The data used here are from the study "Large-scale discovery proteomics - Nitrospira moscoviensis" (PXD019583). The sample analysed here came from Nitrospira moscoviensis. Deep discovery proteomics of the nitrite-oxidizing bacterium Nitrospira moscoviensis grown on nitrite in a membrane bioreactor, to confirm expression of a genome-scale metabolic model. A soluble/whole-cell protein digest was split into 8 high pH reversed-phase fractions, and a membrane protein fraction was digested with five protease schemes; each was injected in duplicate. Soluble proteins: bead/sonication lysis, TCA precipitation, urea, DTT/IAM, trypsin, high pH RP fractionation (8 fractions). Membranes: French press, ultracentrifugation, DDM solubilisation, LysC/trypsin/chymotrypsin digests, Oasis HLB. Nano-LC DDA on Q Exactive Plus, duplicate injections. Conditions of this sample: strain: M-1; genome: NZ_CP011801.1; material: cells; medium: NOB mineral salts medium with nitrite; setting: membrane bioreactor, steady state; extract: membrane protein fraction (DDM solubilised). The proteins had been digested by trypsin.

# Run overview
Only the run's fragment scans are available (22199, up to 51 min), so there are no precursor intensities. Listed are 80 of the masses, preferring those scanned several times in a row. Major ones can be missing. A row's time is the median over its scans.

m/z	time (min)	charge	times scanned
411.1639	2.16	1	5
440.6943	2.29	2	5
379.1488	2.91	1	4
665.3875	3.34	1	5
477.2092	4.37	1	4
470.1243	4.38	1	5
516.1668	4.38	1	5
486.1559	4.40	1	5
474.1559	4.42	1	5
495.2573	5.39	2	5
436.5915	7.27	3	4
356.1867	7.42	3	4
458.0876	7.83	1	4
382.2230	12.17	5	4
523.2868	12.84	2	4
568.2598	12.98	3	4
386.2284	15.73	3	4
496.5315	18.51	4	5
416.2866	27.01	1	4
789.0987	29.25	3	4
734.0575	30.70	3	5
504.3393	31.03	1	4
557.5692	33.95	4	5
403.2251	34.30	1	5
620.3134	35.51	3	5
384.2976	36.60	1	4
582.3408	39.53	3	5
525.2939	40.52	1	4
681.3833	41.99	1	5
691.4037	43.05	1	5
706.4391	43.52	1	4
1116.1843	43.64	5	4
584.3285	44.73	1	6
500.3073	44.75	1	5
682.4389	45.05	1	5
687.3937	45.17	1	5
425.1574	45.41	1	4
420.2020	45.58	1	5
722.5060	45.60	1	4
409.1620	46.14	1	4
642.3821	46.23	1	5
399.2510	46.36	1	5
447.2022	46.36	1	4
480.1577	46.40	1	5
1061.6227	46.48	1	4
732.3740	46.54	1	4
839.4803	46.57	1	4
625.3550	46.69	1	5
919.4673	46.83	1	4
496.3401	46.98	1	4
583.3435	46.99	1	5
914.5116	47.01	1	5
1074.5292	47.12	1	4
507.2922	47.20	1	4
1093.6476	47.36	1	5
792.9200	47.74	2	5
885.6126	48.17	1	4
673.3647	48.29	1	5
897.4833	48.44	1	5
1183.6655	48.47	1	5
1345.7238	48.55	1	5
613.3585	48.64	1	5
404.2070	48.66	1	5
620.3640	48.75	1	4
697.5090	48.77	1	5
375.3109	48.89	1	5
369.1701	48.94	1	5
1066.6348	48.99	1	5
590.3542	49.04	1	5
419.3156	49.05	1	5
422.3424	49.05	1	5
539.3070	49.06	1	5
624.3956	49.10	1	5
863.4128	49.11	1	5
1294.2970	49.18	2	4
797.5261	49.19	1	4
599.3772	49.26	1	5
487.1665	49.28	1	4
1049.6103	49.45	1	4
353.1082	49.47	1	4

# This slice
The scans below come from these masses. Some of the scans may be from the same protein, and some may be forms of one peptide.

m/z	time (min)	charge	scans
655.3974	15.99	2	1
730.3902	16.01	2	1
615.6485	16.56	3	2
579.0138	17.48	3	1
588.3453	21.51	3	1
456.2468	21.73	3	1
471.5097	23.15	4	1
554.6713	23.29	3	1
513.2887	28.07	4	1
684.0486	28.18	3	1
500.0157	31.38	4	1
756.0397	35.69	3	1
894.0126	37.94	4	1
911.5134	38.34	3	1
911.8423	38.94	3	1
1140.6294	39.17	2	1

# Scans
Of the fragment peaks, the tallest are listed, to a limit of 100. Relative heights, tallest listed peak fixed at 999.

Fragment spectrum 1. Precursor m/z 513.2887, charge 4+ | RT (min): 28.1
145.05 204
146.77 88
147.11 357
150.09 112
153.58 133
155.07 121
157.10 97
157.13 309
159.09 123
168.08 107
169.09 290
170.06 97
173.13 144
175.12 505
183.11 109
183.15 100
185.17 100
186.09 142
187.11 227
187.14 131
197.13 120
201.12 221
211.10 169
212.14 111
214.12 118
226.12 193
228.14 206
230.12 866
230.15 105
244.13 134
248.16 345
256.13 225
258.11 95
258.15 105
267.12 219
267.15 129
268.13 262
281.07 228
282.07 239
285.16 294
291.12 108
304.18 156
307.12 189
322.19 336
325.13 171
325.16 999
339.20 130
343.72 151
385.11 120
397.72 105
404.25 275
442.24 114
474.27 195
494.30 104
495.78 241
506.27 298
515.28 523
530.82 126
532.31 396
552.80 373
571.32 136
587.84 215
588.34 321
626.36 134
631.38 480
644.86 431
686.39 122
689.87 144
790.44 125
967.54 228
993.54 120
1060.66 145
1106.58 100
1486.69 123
Labelled peaks: y5-NH3 at 515.28, y6 at 631.38, b12^2 at 644.86, y5 at 532.31, y1 at 147.11, y2 at 248.16, b3 at 322.19, a2 at 157.13, internal-VQG at 285.16, y4 at 404.25, b11^2 at 587.84, b9^2 at 474.27, b3-H2O at 304.18, b10^2 at 530.82, y2-H2O at 230.15, y5-NH3^2 at 258.15
Peptide call: ALHGLVRAELNNMVQGVTK
Estimated probability: 0.99
Protein: Large ribosomal subunit protein uL6 (rplF, A0A0K2G9V7)

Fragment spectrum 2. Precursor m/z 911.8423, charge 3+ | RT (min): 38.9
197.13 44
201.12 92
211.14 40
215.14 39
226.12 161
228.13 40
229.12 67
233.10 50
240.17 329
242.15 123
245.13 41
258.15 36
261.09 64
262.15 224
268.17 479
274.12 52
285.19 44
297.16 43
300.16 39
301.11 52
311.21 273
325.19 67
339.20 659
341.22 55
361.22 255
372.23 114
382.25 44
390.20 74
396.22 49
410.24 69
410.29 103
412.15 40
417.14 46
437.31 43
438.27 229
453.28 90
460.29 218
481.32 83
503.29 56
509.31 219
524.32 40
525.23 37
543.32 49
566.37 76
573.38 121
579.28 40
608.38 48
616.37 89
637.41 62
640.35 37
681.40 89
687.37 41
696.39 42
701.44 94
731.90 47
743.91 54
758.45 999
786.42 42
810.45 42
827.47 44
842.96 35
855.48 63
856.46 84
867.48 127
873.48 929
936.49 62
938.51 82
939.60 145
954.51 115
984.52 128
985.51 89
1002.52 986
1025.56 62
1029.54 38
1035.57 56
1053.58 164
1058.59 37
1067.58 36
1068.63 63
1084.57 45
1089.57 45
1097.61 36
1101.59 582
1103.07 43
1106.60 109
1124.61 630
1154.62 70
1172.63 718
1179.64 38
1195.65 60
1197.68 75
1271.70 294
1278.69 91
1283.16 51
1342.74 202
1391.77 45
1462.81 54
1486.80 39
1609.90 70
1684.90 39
Labelled peaks: y7 at 758.45, y9 at 1002.52, y8 at 873.48, y11 at 1172.63, internal-APGI at 339.20, b11 at 1124.61, y10 at 1101.59, b3 at 268.17, a3 at 240.17, y12 at 1271.70, y3 at 361.22, internal-PGIAV at 438.27, y2 at 262.15, internal-PGIAVA at 509.31, y4 at 460.29, y13 at 1342.74, b10 at 1053.58, internal-APG at 226.12, y9-H2O at 984.52, b8 at 867.48, internal-QI at 242.15, y5 at 573.38, b9 at 954.51, b11-H2O at 1106.60, y6 at 701.44, internal-LD-CO at 201.12, b13 at 1278.69, b5 at 453.28, y9-NH3 at 985.51, b7 at 681.40, y8-NH3 at 856.46, b6 at 566.37, y16 at 1609.90, y11-H2O at 1154.62, b4 at 325.19, internal-LD at 229.12, y8-H2O at 855.48, b9-H2O at 936.49, b10-H2O at 1035.57, internal-QIV at 341.22, b15 at 1462.81, internal-N[Deamidated]GQ at 301.11, internal-WS at 274.12, b15^2 at 731.90, b14 at 1391.77, y21^2 at 1084.57, b14^2 at 696.39, y2-NH3 at 245.13, internal-PL at 211.14, internal-AVE at 300.16, internal-SVA at 258.15
Peptide call: GPLGKLDWSVAPGIAVAVEN[Deamidated]GQIVVSR
Estimated probability: 0.99
Protein: Large ribosomal subunit protein uL6 (rplF, A0A0K2G9V7)

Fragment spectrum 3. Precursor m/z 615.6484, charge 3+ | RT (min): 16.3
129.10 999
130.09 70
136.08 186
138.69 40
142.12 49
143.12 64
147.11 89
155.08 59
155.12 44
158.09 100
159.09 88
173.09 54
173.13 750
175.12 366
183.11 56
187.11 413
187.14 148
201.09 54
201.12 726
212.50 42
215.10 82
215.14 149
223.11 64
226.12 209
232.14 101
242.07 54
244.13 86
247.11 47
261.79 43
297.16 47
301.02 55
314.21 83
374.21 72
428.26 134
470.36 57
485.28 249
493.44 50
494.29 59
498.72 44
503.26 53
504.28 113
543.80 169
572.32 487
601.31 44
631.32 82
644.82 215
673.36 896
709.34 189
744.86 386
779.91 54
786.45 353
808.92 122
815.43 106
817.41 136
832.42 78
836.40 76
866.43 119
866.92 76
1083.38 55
Labelled peaks: a2 at 201.12, y12^2 at 744.86, y1 at 175.12, y10^2 at 644.82, y11^2 at 709.34, y8^2 at 543.80, y6 at 817.41, b4 at 428.26, y13^2 at 808.92, y14^2 at 866.43, y1-NH3 at 158.09, imm W at 159.09, y5 at 631.32, y3 at 374.21, y4 at 503.26, y9^2 at 601.31
Peptide call: LDKAESDRLWQEQAR
Estimated probability: 0.99
Protein: Tetratricopeptide repeat protein (NITMOv2_0142, A0A0K2G7J6)

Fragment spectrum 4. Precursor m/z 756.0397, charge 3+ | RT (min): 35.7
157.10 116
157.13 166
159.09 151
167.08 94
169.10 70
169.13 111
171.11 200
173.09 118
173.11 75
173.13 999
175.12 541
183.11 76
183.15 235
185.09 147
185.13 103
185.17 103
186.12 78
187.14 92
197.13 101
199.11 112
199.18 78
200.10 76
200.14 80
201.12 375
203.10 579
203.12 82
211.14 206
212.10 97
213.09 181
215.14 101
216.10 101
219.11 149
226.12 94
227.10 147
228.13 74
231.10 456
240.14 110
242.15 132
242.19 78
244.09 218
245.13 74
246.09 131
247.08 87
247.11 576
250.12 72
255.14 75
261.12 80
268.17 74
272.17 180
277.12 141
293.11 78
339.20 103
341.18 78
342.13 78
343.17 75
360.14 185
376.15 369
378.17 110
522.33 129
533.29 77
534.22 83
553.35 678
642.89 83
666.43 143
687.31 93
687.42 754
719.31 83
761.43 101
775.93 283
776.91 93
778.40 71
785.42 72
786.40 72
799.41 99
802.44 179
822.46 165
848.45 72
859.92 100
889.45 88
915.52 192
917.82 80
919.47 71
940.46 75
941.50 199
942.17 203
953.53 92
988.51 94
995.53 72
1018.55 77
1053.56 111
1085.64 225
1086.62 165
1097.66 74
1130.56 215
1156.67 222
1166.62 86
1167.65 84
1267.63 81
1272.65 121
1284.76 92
Labelled peaks: nothing assigned
Peptide call: unidentified

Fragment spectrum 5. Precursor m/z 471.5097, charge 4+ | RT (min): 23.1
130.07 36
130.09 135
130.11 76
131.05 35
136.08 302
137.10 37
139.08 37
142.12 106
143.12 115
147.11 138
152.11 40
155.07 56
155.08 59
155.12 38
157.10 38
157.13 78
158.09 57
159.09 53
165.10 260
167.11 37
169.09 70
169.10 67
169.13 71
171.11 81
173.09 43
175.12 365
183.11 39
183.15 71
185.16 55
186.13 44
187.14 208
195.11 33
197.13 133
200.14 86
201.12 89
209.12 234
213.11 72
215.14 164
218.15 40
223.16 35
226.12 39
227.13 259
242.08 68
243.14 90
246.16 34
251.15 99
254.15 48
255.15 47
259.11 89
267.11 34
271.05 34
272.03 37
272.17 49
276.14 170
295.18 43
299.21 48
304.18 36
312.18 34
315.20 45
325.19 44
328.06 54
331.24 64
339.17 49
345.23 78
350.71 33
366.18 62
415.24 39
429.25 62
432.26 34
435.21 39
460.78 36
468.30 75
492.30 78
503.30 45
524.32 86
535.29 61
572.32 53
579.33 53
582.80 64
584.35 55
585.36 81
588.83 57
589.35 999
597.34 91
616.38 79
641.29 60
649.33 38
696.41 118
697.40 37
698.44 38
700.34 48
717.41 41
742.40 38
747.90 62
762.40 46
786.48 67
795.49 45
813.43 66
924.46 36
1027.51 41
Labelled peaks: b2 at 276.14, y1 at 147.11, y1-NH3 at 130.09, y6 at 696.41, y5 at 597.34, b2-NH3 at 259.11, y2-NH3 at 201.12, y2-H2O at 200.14, y4 at 468.30, y3 at 331.24, y13^2 at 747.90, y15^3 at 579.33, y7 at 795.49, y2 at 218.15, b6-H2O at 742.40
Peptide call: FQLTNREQAVVEHLAK
Estimated probability: 0.90
Protein: HTH luxR-type domain-containing protein (NITMOv2_3419, A0A0K2GFT1)

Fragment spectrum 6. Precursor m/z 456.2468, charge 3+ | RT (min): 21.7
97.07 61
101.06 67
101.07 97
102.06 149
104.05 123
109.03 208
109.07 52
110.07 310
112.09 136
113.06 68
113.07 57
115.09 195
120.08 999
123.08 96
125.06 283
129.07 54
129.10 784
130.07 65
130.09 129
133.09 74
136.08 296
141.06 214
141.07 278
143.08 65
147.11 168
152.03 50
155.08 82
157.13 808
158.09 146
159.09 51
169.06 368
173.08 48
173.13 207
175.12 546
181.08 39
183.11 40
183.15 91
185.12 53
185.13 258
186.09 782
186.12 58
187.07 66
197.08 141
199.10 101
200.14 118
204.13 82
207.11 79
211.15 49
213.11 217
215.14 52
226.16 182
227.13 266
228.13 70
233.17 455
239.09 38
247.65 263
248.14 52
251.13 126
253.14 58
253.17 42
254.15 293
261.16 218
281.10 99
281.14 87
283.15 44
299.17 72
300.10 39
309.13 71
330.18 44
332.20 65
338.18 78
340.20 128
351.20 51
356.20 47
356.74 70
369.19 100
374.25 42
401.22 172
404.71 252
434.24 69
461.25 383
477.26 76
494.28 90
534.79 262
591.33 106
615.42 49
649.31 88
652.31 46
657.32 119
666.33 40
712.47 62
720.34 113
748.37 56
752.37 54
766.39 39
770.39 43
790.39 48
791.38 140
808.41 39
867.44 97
Labelled peaks: imm F at 120.08, b2 at 186.09, y1 at 175.12, y8^2 at 461.25, b2-NH3 at 169.06, imm Y at 136.08, y3^2 at 247.65, y9^2 at 534.79, y7^2 at 404.71, a2 at 158.09, y7-NH3 at 791.38, imm R-NH3 at 112.09, y6-NH3 at 720.34, y10^2 at 591.33, y6^2 at 369.19, y3 at 494.28, y5-NH3 at 649.31, y3-NH3 at 477.26, b3 at 299.17, internal-FLA at 332.20, internal-LFL at 374.25, y5 at 666.33, y7 at 808.41
Peptide call: ANLFLAAGDYRR
Estimated probability: 0.99
Protein: Tetratricopeptide repeat protein (NITMOv2_0142, A0A0K2G7J6)

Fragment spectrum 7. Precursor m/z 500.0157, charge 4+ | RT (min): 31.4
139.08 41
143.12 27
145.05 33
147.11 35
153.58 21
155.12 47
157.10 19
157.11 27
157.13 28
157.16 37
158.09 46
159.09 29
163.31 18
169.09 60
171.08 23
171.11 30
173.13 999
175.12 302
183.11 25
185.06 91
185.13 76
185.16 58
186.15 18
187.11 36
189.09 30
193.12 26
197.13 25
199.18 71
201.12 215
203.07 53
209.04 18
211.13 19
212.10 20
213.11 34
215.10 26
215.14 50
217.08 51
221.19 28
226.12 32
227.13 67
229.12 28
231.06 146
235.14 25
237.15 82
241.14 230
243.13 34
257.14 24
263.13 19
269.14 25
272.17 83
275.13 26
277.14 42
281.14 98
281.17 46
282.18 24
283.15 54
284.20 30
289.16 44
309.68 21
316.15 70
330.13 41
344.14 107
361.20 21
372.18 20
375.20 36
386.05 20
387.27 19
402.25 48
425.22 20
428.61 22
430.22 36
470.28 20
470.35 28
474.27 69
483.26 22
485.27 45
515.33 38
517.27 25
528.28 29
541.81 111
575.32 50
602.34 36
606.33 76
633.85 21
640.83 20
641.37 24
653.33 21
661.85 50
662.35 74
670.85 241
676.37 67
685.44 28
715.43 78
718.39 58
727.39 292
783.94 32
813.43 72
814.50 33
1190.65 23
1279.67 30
Labelled peaks: a2 at 173.13, y1 at 175.12, y12^2 at 727.39, y11^2 at 670.85, b2 at 201.12, internal-DD at 231.06, y9^2 at 541.81, internal-DDI at 344.14, y10^2 at 606.33, y11-NH3^2 at 662.35, y7 at 813.43, b3 at 316.15, y4 at 474.27, y6 at 676.37, y12-H2O^2 at 718.39, internal-DD-CO at 203.07, y5 at 575.32, internal-IE-CO at 215.14, y11-H2O^2 at 661.85, y1-NH3 at 158.09, y8^2 at 485.27, internal-VDD at 330.13, y3 at 375.20, internal-VD-CO at 187.11, internal-IE at 243.13, y13^2 at 783.94, internal-VA at 171.11, internal-EELR at 528.28, internal-DI at 229.12, internal-VA-CO at 143.12, y1-H2O at 157.11, internal-VD at 215.10, b2-H2O at 183.11, internal-IEE at 372.18
Peptide call: TVDDIIEELRHTTVAER
Estimated probability: 0.99
Protein: Sulfate adenylyltransferase subunit 2 (cysD, A0A0K2G762)

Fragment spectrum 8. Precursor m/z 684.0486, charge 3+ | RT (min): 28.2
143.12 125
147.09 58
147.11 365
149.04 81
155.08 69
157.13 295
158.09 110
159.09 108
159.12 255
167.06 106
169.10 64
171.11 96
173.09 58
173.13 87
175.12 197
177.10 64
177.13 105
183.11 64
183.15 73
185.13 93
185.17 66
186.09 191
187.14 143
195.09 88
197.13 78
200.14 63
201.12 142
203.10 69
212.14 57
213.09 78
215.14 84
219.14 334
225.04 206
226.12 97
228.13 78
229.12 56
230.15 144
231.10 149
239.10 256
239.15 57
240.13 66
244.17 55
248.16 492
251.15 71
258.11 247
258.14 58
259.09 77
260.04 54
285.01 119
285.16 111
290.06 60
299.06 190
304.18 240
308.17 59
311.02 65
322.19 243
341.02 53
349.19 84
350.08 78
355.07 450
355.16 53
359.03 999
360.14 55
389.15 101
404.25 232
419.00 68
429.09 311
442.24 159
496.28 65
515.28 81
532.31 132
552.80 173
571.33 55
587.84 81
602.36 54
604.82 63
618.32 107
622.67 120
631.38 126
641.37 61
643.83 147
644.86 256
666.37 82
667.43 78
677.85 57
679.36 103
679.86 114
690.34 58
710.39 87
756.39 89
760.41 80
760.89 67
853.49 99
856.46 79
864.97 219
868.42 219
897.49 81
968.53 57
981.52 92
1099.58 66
Same neutral mass as scan 1, at another charge and at about the same time. Shared peaks include scan 1's b3, b11^2, b12^2, y1, y2, y4, y5 and y6.
Labelled peaks: y2 at 248.16, y1 at 147.11, a2 at 157.13, b12^2 at 644.86, b3 at 322.19, b3-H2O at 304.18, y4 at 404.25, y16^2 at 864.97, y12-NH3^2 at 643.83, y2-H2O at 230.15, y5 at 532.31, y6 at 631.38, y17^3 at 622.67, internal-VQG at 285.16, b2 at 185.13, y18-NH3^2 at 981.52, b13^2 at 710.39, y5-NH3 at 515.28, b11^2 at 587.84, y16-NH3^2 at 856.46, internal-LHG at 308.17, y5-NH3^2 at 258.14
Peptide call: ALHGLVRAELNNMVQGVTK
Estimated probability: 0.99
Protein: Large ribosomal subunit protein uL6 (rplF, A0A0K2G9V7)

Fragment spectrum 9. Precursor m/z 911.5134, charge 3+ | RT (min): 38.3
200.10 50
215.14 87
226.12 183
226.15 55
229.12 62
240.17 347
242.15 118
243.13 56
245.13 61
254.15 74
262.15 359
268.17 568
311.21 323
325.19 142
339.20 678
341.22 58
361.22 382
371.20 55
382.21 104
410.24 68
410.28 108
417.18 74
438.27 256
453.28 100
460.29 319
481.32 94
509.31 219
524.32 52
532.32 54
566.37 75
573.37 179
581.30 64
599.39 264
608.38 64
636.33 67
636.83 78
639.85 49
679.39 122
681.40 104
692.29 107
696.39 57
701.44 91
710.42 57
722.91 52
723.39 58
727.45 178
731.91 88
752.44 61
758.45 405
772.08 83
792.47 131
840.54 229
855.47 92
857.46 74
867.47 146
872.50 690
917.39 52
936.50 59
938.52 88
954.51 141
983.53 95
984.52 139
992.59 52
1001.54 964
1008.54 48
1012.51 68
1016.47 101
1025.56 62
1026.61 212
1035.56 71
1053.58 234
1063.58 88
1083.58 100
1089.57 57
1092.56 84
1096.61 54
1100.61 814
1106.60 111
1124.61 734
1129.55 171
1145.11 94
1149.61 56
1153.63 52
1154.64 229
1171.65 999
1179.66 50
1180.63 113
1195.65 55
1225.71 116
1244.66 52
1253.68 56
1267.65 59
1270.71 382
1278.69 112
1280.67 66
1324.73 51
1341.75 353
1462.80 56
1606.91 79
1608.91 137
Compared with scan 2, this peptide measures about 0.99 Da lighter. The peaks in common include that scan's b15, b15^2, y2, y3, y4, y5, y6 and y7. Shifted by that mass: that scan's y8 to 872.50, y9 to 1001.54, y10 to 1100.61, y11 to 1171.65, y12 to 1270.71.
Labelled peaks: y11 at 1171.65, y9 at 1001.54, y10 at 1100.61, b11 at 1124.61, y8 at 872.50, internal-APGI at 339.20, b3 at 268.17, y7 at 758.45, y3 at 361.22, y12 at 1270.71, y2 at 262.15, y13 at 1341.75, a3 at 240.17, y4 at 460.29, internal-PGIAV at 438.27, b10 at 1053.58, internal-PGIAVA at 509.31, internal-APG at 226.12, y5 at 573.37, b8 at 867.47, b4 at 325.19, b9 at 954.51, y9-NH3 at 984.52, y16 at 1608.91, internal-QI at 242.15, b13 at 1278.69, b11-H2O at 1106.60, b7 at 681.40, b5 at 453.28, y10-NH3 at 1083.58, y9-H2O at 983.53, y8-NH3 at 855.47, y6 at 701.44, b15^2 at 731.91, b6 at 566.37, b10-H2O at 1035.56, internal-LD at 229.12, y2-NH3 at 245.13, b9-H2O at 936.50, internal-QIV at 341.22, b15-NH3^2 at 723.39, b14^2 at 696.39, b15 at 1462.80, y12-NH3 at 1253.68, a11 at 1096.61, b15-H2O^2 at 722.91, y11-H2O at 1153.63, y13-NH3 at 1324.73, b13^2 at 639.85
Peptide call: GPLGKLDWSVAPGIAVAVENGQIVVSR
Estimated probability: 0.99
Protein: Large ribosomal subunit protein uL6 (rplF, A0A0K2G9V7)

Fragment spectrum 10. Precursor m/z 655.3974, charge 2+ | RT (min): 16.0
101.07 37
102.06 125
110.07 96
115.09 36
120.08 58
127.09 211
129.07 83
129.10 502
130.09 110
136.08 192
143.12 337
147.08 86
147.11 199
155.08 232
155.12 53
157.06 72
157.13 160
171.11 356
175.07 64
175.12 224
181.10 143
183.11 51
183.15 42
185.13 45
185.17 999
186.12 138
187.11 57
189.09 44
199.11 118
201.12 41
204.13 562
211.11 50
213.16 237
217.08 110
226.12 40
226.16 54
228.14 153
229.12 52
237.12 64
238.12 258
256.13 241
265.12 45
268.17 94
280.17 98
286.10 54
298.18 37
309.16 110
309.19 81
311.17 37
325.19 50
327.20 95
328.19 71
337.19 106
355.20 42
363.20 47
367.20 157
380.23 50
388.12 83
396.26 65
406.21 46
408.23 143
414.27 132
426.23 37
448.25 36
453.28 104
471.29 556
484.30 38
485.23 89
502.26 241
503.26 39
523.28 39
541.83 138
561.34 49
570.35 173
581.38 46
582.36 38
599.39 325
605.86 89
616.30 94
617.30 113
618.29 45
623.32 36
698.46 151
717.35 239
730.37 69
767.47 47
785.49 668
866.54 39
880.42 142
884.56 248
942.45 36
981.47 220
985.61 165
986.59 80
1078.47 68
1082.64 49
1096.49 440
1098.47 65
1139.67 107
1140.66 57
Labelled peaks: y8 at 785.49, y2 at 204.13, y5 at 471.29, y1-H2O at 129.10, b2 at 171.11, a2 at 143.12, y6 at 599.39, internal-GPT-H2O at 238.12, y9 at 884.56, internal-GPT at 256.13, y1 at 147.11, y12^2 at 570.35, y10 at 985.61, b3 at 228.14, y7 at 698.46, b5-H2O at 408.23, y11^2 at 541.83, y2-H2O at 186.12, y4 at 414.27, y1-NH3 at 130.09, y12 at 1139.67, internal-PTV-H2O at 280.17, internal-GPL at 268.17, y13^2 at 605.86, y4-H2O at 396.26, y2-NH3 at 187.11, b4 at 325.19, y12-H2O^2 at 561.34, y8-H2O at 767.47, internal-GPTV at 355.20, internal-AGP at 226.12, y9-H2O at 866.54, y10-H2O^2 at 484.30, y6-NH3 at 582.36, b5 at 426.23, internal-PTV at 298.18
Peptide call: VAGPTVSVKGPLGK
Estimated probability: 0.99
Protein: Large ribosomal subunit protein uL6 (rplF, A0A0K2G9V7)
Another precursor seems to contribute: VIDTYTNPTER, charge 2, m/z 654.83; its peaks: y1 at 175.12, b2 at 213.16, b3 at 328.19, y4 at 502.26, y5 at 616.30, y6 at 717.35, y7 at 880.42, y8 at 981.47, y9 at 1096.49

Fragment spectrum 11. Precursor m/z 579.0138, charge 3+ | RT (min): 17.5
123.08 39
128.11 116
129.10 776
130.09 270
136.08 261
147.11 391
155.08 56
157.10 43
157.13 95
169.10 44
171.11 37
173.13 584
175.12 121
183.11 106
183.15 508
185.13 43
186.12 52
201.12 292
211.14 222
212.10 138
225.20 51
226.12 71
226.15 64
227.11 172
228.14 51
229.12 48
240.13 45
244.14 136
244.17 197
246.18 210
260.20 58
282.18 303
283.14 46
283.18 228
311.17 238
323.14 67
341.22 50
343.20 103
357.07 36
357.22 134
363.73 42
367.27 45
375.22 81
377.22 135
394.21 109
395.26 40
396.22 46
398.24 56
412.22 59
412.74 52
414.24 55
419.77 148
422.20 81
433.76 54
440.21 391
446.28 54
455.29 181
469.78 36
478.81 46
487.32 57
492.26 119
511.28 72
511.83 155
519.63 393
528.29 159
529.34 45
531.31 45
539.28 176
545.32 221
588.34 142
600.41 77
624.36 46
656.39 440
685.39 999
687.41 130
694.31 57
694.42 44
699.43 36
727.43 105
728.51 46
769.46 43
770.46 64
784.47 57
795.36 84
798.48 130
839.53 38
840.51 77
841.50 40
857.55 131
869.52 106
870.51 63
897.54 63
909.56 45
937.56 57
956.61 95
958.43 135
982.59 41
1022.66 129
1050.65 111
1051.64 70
Labelled peaks: y7 at 685.39, y1-H2O at 129.10, b6 at 656.39, y1 at 147.11, internal-PGGVE at 440.21, internal-PIA at 282.18, y1-NH3 at 130.09, internal-PGGV at 311.17, y2 at 246.18, internal-PGGVEV at 539.28, b2-NH3 at 227.11, b5 at 528.29, y6 at 588.34, internal-PGG at 212.10, b2 at 244.14, b7^2 at 377.22, y3-H2O at 357.22, y8 at 798.48, a10 at 1022.66, b10 at 1050.65, y9 at 869.52, y7^2 at 343.20, y3 at 375.22, b9 at 937.56, b4 at 414.24, b8^2 at 433.76, y5 at 531.31, a9 at 909.56, y10 at 982.59, internal-PIAI at 395.26
Peptide call: SRIGNKPIAIPGGVEVK
Estimated probability: 0.99
Protein: Large ribosomal subunit protein uL6 (rplF, A0A0K2G9V7)

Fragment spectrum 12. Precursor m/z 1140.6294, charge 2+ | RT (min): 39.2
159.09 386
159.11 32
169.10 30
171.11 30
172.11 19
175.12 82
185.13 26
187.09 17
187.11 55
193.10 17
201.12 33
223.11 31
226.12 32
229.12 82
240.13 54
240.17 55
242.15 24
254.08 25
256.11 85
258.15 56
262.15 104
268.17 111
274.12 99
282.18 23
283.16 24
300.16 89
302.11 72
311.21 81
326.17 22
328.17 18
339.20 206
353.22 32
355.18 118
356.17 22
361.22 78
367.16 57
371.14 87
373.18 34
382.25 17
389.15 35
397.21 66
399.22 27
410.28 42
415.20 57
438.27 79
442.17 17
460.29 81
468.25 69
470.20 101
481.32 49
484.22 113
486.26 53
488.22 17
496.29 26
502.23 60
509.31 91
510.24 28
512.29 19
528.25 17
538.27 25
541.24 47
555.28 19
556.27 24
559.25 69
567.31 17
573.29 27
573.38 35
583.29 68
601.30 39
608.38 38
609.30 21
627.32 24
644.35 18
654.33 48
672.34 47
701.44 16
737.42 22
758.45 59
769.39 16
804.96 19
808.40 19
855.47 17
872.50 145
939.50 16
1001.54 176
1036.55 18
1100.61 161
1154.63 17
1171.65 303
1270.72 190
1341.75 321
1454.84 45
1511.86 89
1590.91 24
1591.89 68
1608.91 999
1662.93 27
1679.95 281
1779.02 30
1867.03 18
Relative to scan 9, the neutral mass is about 452.27 Da lighter. Shared peaks include scan 9's y7, y8, y9, y10, y11, y12, y13 and y16. Shifted by that mass: that scan's b7 to 229.12 (b2 here), b8 to 415.20 (b3 here), b9 to 502.23 (b4 here), b10 to 601.30 (b5 here), b11 to 672.34 (b6 here).
Labelled peaks: y16 at 1608.91, imm W at 159.09, y13 at 1341.75, y11 at 1171.65, y17 at 1679.95, internal-APGI at 339.20, y12 at 1270.72, y9 at 1001.54, y10 at 1100.61, y8 at 872.50, b4-H2O at 484.22, internal-VAP at 268.17, y2 at 262.15, internal-WS at 274.12, internal-PGIAVA at 509.31, internal-AVE at 300.16, y15 at 1511.86, internal-DWS-H2O at 371.14, internal-WS-H2O at 256.11, b2 at 229.12, y1 at 175.12, y4 at 460.29, internal-PGIAV at 438.27, y3 at 361.22, internal-DW at 302.11, b5-H2O at 583.29, y16-NH3 at 1591.89, b4 at 502.23, y7 at 758.45, b3 at 415.20, internal-SVA at 258.15, internal-SV at 187.11, internal-SVA-H2O at 240.13, b6-H2O at 654.33, b6 at 672.34, y14 at 1454.84, b5 at 601.30, internal-DWS at 389.15, y5 at 573.38, a2 at 201.12, internal-APG at 226.12, internal-AP at 169.10, internal-VA at 171.11, y18 at 1779.02, y17-NH3 at 1662.93, internal-IA at 185.13, internal-QI at 242.15, y16-H2O at 1590.91, b8-H2O at 808.40, y16^2 at 804.96, a6 at 644.35, internal-DWSV at 488.22, y8-NH3 at 855.47, y6 at 701.44, b9 at 939.50, b7 at 769.39
Peptide call: LDWSVAPGIAVAVENGQIVVSR
Estimated probability: 0.99
Protein: Large ribosomal subunit protein uL6 (rplF, A0A0K2G9V7)

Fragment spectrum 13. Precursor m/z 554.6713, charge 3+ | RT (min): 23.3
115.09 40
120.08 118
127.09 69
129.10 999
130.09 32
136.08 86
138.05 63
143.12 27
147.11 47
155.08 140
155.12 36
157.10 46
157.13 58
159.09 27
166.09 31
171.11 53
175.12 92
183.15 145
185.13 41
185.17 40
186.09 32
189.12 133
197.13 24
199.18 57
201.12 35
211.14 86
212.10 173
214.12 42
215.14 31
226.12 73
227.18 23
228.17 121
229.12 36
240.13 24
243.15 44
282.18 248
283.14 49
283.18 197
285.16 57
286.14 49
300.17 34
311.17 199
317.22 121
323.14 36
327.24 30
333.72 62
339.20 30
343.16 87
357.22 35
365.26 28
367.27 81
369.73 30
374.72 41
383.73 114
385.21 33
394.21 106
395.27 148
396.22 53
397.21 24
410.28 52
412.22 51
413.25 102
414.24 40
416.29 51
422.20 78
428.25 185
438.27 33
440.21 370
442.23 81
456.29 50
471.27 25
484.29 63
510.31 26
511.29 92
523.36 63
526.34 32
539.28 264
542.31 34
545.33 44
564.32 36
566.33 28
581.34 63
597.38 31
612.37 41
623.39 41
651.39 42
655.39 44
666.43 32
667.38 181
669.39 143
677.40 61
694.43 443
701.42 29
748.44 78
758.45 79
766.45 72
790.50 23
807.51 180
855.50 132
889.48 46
Labelled peaks: b7 at 694.43, internal-PGGVE at 440.21, internal-PGGVEV at 539.28, internal-PIA at 282.18, internal-PGGV at 311.17, y9^2 at 428.25, b8 at 807.51, internal-PGG at 212.10, internal-PIAI at 395.27, y2 at 189.12, y9 at 855.50, y3 at 317.22, b4 at 413.25, internal-GGVE at 343.16, y8 at 758.45, y16-NH3^2 at 766.45, b7-NH3 at 677.40, b3 at 285.16, b4-NH3 at 396.22, b2 at 171.11, internal-KPIA at 410.28, y4 at 416.29, internal-GVE at 286.14, y5 at 545.33, internal-GGV at 214.12, b6 at 623.39, internal-EVK at 357.22, internal-GNK at 300.17, internal-GVEV at 385.21, a7 at 666.43, b7-NH3^2 at 339.20, internal-VKV at 327.24, y7 at 701.42, a2 at 143.12
Peptide call: IGNKPIAIPGGVEVKVA
Estimated probability: 0.99
Protein: Large ribosomal subunit protein uL6 (rplF, A0A0K2G9V7)

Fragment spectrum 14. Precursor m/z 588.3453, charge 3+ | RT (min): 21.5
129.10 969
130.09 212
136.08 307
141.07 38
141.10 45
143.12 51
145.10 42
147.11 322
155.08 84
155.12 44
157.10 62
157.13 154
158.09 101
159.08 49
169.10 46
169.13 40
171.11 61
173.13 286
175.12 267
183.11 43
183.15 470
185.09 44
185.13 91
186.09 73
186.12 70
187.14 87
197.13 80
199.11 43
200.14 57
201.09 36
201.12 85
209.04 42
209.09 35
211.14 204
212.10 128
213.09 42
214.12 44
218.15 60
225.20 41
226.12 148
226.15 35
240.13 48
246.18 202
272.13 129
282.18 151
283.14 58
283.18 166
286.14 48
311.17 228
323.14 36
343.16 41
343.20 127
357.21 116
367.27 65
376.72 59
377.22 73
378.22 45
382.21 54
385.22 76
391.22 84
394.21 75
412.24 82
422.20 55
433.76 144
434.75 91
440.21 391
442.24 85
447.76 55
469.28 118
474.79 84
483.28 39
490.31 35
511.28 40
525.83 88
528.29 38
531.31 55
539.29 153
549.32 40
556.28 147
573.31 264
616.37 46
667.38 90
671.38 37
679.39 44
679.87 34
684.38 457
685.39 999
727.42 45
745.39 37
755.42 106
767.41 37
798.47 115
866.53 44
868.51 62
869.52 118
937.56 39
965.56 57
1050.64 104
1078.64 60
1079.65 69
Relative to scan 11, this peptide measures about 27.99 Da heavier. Shared peaks include that scan's y1, y2, y5, y7, y7^2, y8 and y9. Moved by the same mass, divided by the ion's charge: that scan's b2 to 272.13, b4 to 442.24, b5 to 556.28, b6 to 684.38, b7^2 to 391.22.
Labelled peaks: y7 at 685.39, y1-H2O at 129.10, b6 at 684.38, internal-PGGVE at 440.21, y1 at 147.11, internal-PGGV at 311.17, y1-NH3 at 130.09, y2 at 246.18, internal-PGGVEV at 539.29, internal-PIA at 282.18, b5 at 556.28, b2 at 272.13, internal-PGG at 212.10, y7^2 at 343.20, y9 at 869.52, y3-H2O at 357.21, y8 at 798.47, a10 at 1050.64, y7-H2O at 667.38, b4 at 442.24, b7^2 at 391.22, b3 at 385.22, y11 at 1079.65, b10 at 1078.64, b9 at 965.56, y5 at 531.31, b8^2 at 447.76, b7-H2O^2 at 382.21, internal-GVE at 286.14, internal-GGV at 214.12, internal-GGVE at 343.16, a9 at 937.56, b9^2 at 483.28, a5 at 528.29
Peptide call: [Formyl]-SRIGNKPIAIPGGVEVK
Estimated probability: 0.70
Close rivals: S[Formyl]RIGNKPIAIPGGVEVK, probability 0.10; anything else, probability 0.20
The site of the modification is ambiguous.
Protein: Large ribosomal subunit protein uL6 (rplF, A0A0K2G9V7)

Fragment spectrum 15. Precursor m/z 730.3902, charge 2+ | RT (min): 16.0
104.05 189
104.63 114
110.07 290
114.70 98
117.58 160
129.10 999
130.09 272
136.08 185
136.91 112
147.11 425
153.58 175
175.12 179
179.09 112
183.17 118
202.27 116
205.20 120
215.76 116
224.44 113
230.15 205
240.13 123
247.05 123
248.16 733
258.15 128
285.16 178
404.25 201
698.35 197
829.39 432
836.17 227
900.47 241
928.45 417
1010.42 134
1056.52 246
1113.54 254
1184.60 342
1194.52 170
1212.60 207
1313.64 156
Relative to scan 8, this peptide measures about 590.36 Da lighter. The peaks in common include that scan's y1, y2 and y4.
Labelled peaks: y1-H2O at 129.10, y2 at 248.16, b7 at 829.39, y1 at 147.11, b8 at 928.45, y1-NH3 at 130.09, b10 at 1113.54, b9 at 1056.52, a8 at 900.47, b11 at 1212.60, y2-H2O at 230.15, y4 at 404.25, b6 at 698.35, imm M at 104.05, internal-VQG at 285.16, b12 at 1313.64
Peptide call: RAELNNMVQGVTK
Estimated probability: 0.99
Protein: Large ribosomal subunit protein uL6 (rplF, A0A0K2G9V7)

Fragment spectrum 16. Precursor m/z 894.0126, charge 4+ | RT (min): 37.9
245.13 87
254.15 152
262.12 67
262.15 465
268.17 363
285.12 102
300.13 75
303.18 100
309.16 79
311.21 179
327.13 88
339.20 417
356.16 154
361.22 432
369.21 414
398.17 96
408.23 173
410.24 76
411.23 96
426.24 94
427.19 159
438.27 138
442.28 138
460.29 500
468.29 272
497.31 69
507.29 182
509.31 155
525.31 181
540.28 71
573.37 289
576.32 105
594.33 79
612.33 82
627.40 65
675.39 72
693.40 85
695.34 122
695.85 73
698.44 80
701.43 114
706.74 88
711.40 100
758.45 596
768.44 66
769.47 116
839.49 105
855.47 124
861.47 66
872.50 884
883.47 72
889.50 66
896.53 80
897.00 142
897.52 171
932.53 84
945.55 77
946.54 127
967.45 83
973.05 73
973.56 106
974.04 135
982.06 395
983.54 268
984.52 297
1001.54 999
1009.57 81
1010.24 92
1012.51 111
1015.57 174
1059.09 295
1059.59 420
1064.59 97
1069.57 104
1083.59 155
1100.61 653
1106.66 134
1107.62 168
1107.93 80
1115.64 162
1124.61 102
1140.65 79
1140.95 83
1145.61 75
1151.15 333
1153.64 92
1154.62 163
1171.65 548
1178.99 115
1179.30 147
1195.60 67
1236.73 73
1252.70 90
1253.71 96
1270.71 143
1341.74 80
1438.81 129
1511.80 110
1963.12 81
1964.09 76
Labelled peaks: y9 at 1001.54, y8 at 872.50, y10 at 1100.61, y7 at 758.45, y11 at 1171.65, y4 at 460.29, y2 at 262.15, y3 at 361.22, b22^2 M+1 at 1059.59, internal-APGI at 339.20, b20^2 at 982.06, internal-GPL at 268.17, b24^2 at 1151.15, y9-NH3 at 984.52, b22^2 at 1059.09, y5 at 573.37, b6 at 525.31, b5-H2O at 408.23, y11-NH3 at 1154.62, b23^2 at 1115.64, internal-PGIAVA at 509.31, y10-NH3 at 1083.59, y12 at 1270.71, b18^2 at 897.00, internal-PGIAV at 438.27, y4-H2O at 442.28, b12 at 1106.66, b19^2 at 946.54, y8-NH3 at 855.47, y6 at 701.43, b9 at 839.49, b8 at 711.40, y12-H2O M+1 at 1253.71, b5 at 426.24, y11-H2O at 1153.64, y12-H2O at 1252.70, y2-NH3 at 245.13, b8-H2O at 693.40, b7 at 612.33, b20 at 1963.12, b10 at 896.53, b7-H2O at 594.33, internal-NGQ at 300.13, b20-H2O^2 at 973.05, a6 at 497.31
Peptide call: VAGPTVSVKGPLGKLDWSVAPGIAVAVENGQIVVSR via the M+2 peak
Estimated probability: 0.99
Protein: Large ribosomal subunit protein uL6 (rplF, A0A0K2G9V7)

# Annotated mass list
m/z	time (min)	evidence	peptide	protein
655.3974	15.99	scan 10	VAGPTVSVKGPLGK	rplF
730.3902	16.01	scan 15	RAELNNMVQGVTK	rplF
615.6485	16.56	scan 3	LDKAESDRLWQEQAR	Tetratricopeptide repeat protein (A0A0K2G7J6)
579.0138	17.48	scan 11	SRIGNKPIAIPGGVEVK	rplF
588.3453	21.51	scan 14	[Formyl]-SRIGNKPIAIPGGVEVK (site uncertain)	rplF
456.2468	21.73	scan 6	ANLFLAAGDYRR	Tetratricopeptide repeat protein (A0A0K2G7J6)
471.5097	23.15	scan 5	FQLTNREQAVVEHLAK	HTH luxR-type domain-containing protein (A0A0K2GFT1)
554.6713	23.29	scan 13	IGNKPIAIPGGVEVKVA	rplF
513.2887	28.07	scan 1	ALHGLVRAELNNMVQGVTK	rplF
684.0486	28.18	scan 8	ALHGLVRAELNNMVQGVTK	rplF
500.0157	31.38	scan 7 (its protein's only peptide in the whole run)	TVDDIIEELRHTTVAER	cysD (rests on one peptide)
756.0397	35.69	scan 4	unknown	-
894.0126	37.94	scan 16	VAGPTVSVKGPLGKLDWSVAPGIAVAVENGQIVVSR via the M+2 peak	rplF
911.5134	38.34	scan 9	GPLGKLDWSVAPGIAVAVENGQIVVSR	rplF
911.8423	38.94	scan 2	GPLGKLDWSVAPGIAVAVEN[Deamidated]GQIVVSR	rplF
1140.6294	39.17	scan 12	LDWSVAPGIAVAVENGQIVVSR	rplF

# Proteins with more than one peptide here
- Scans 1, 2, 8, 9, 10, 11, 12, 13, 14, 15 and 16: 8 peptides of Large ribosomal subunit protein uL6 (rplF, A0A0K2G9V7). These scans cover residues 2-54 and 63-81 of its 178 residues.
- Scans 3 and 6: 2 peptides of Tetratricopeptide repeat protein (NITMOv2_0142, A0A0K2G7J6). These scans cover residues 41-52 and 144-158 of its 177 residues.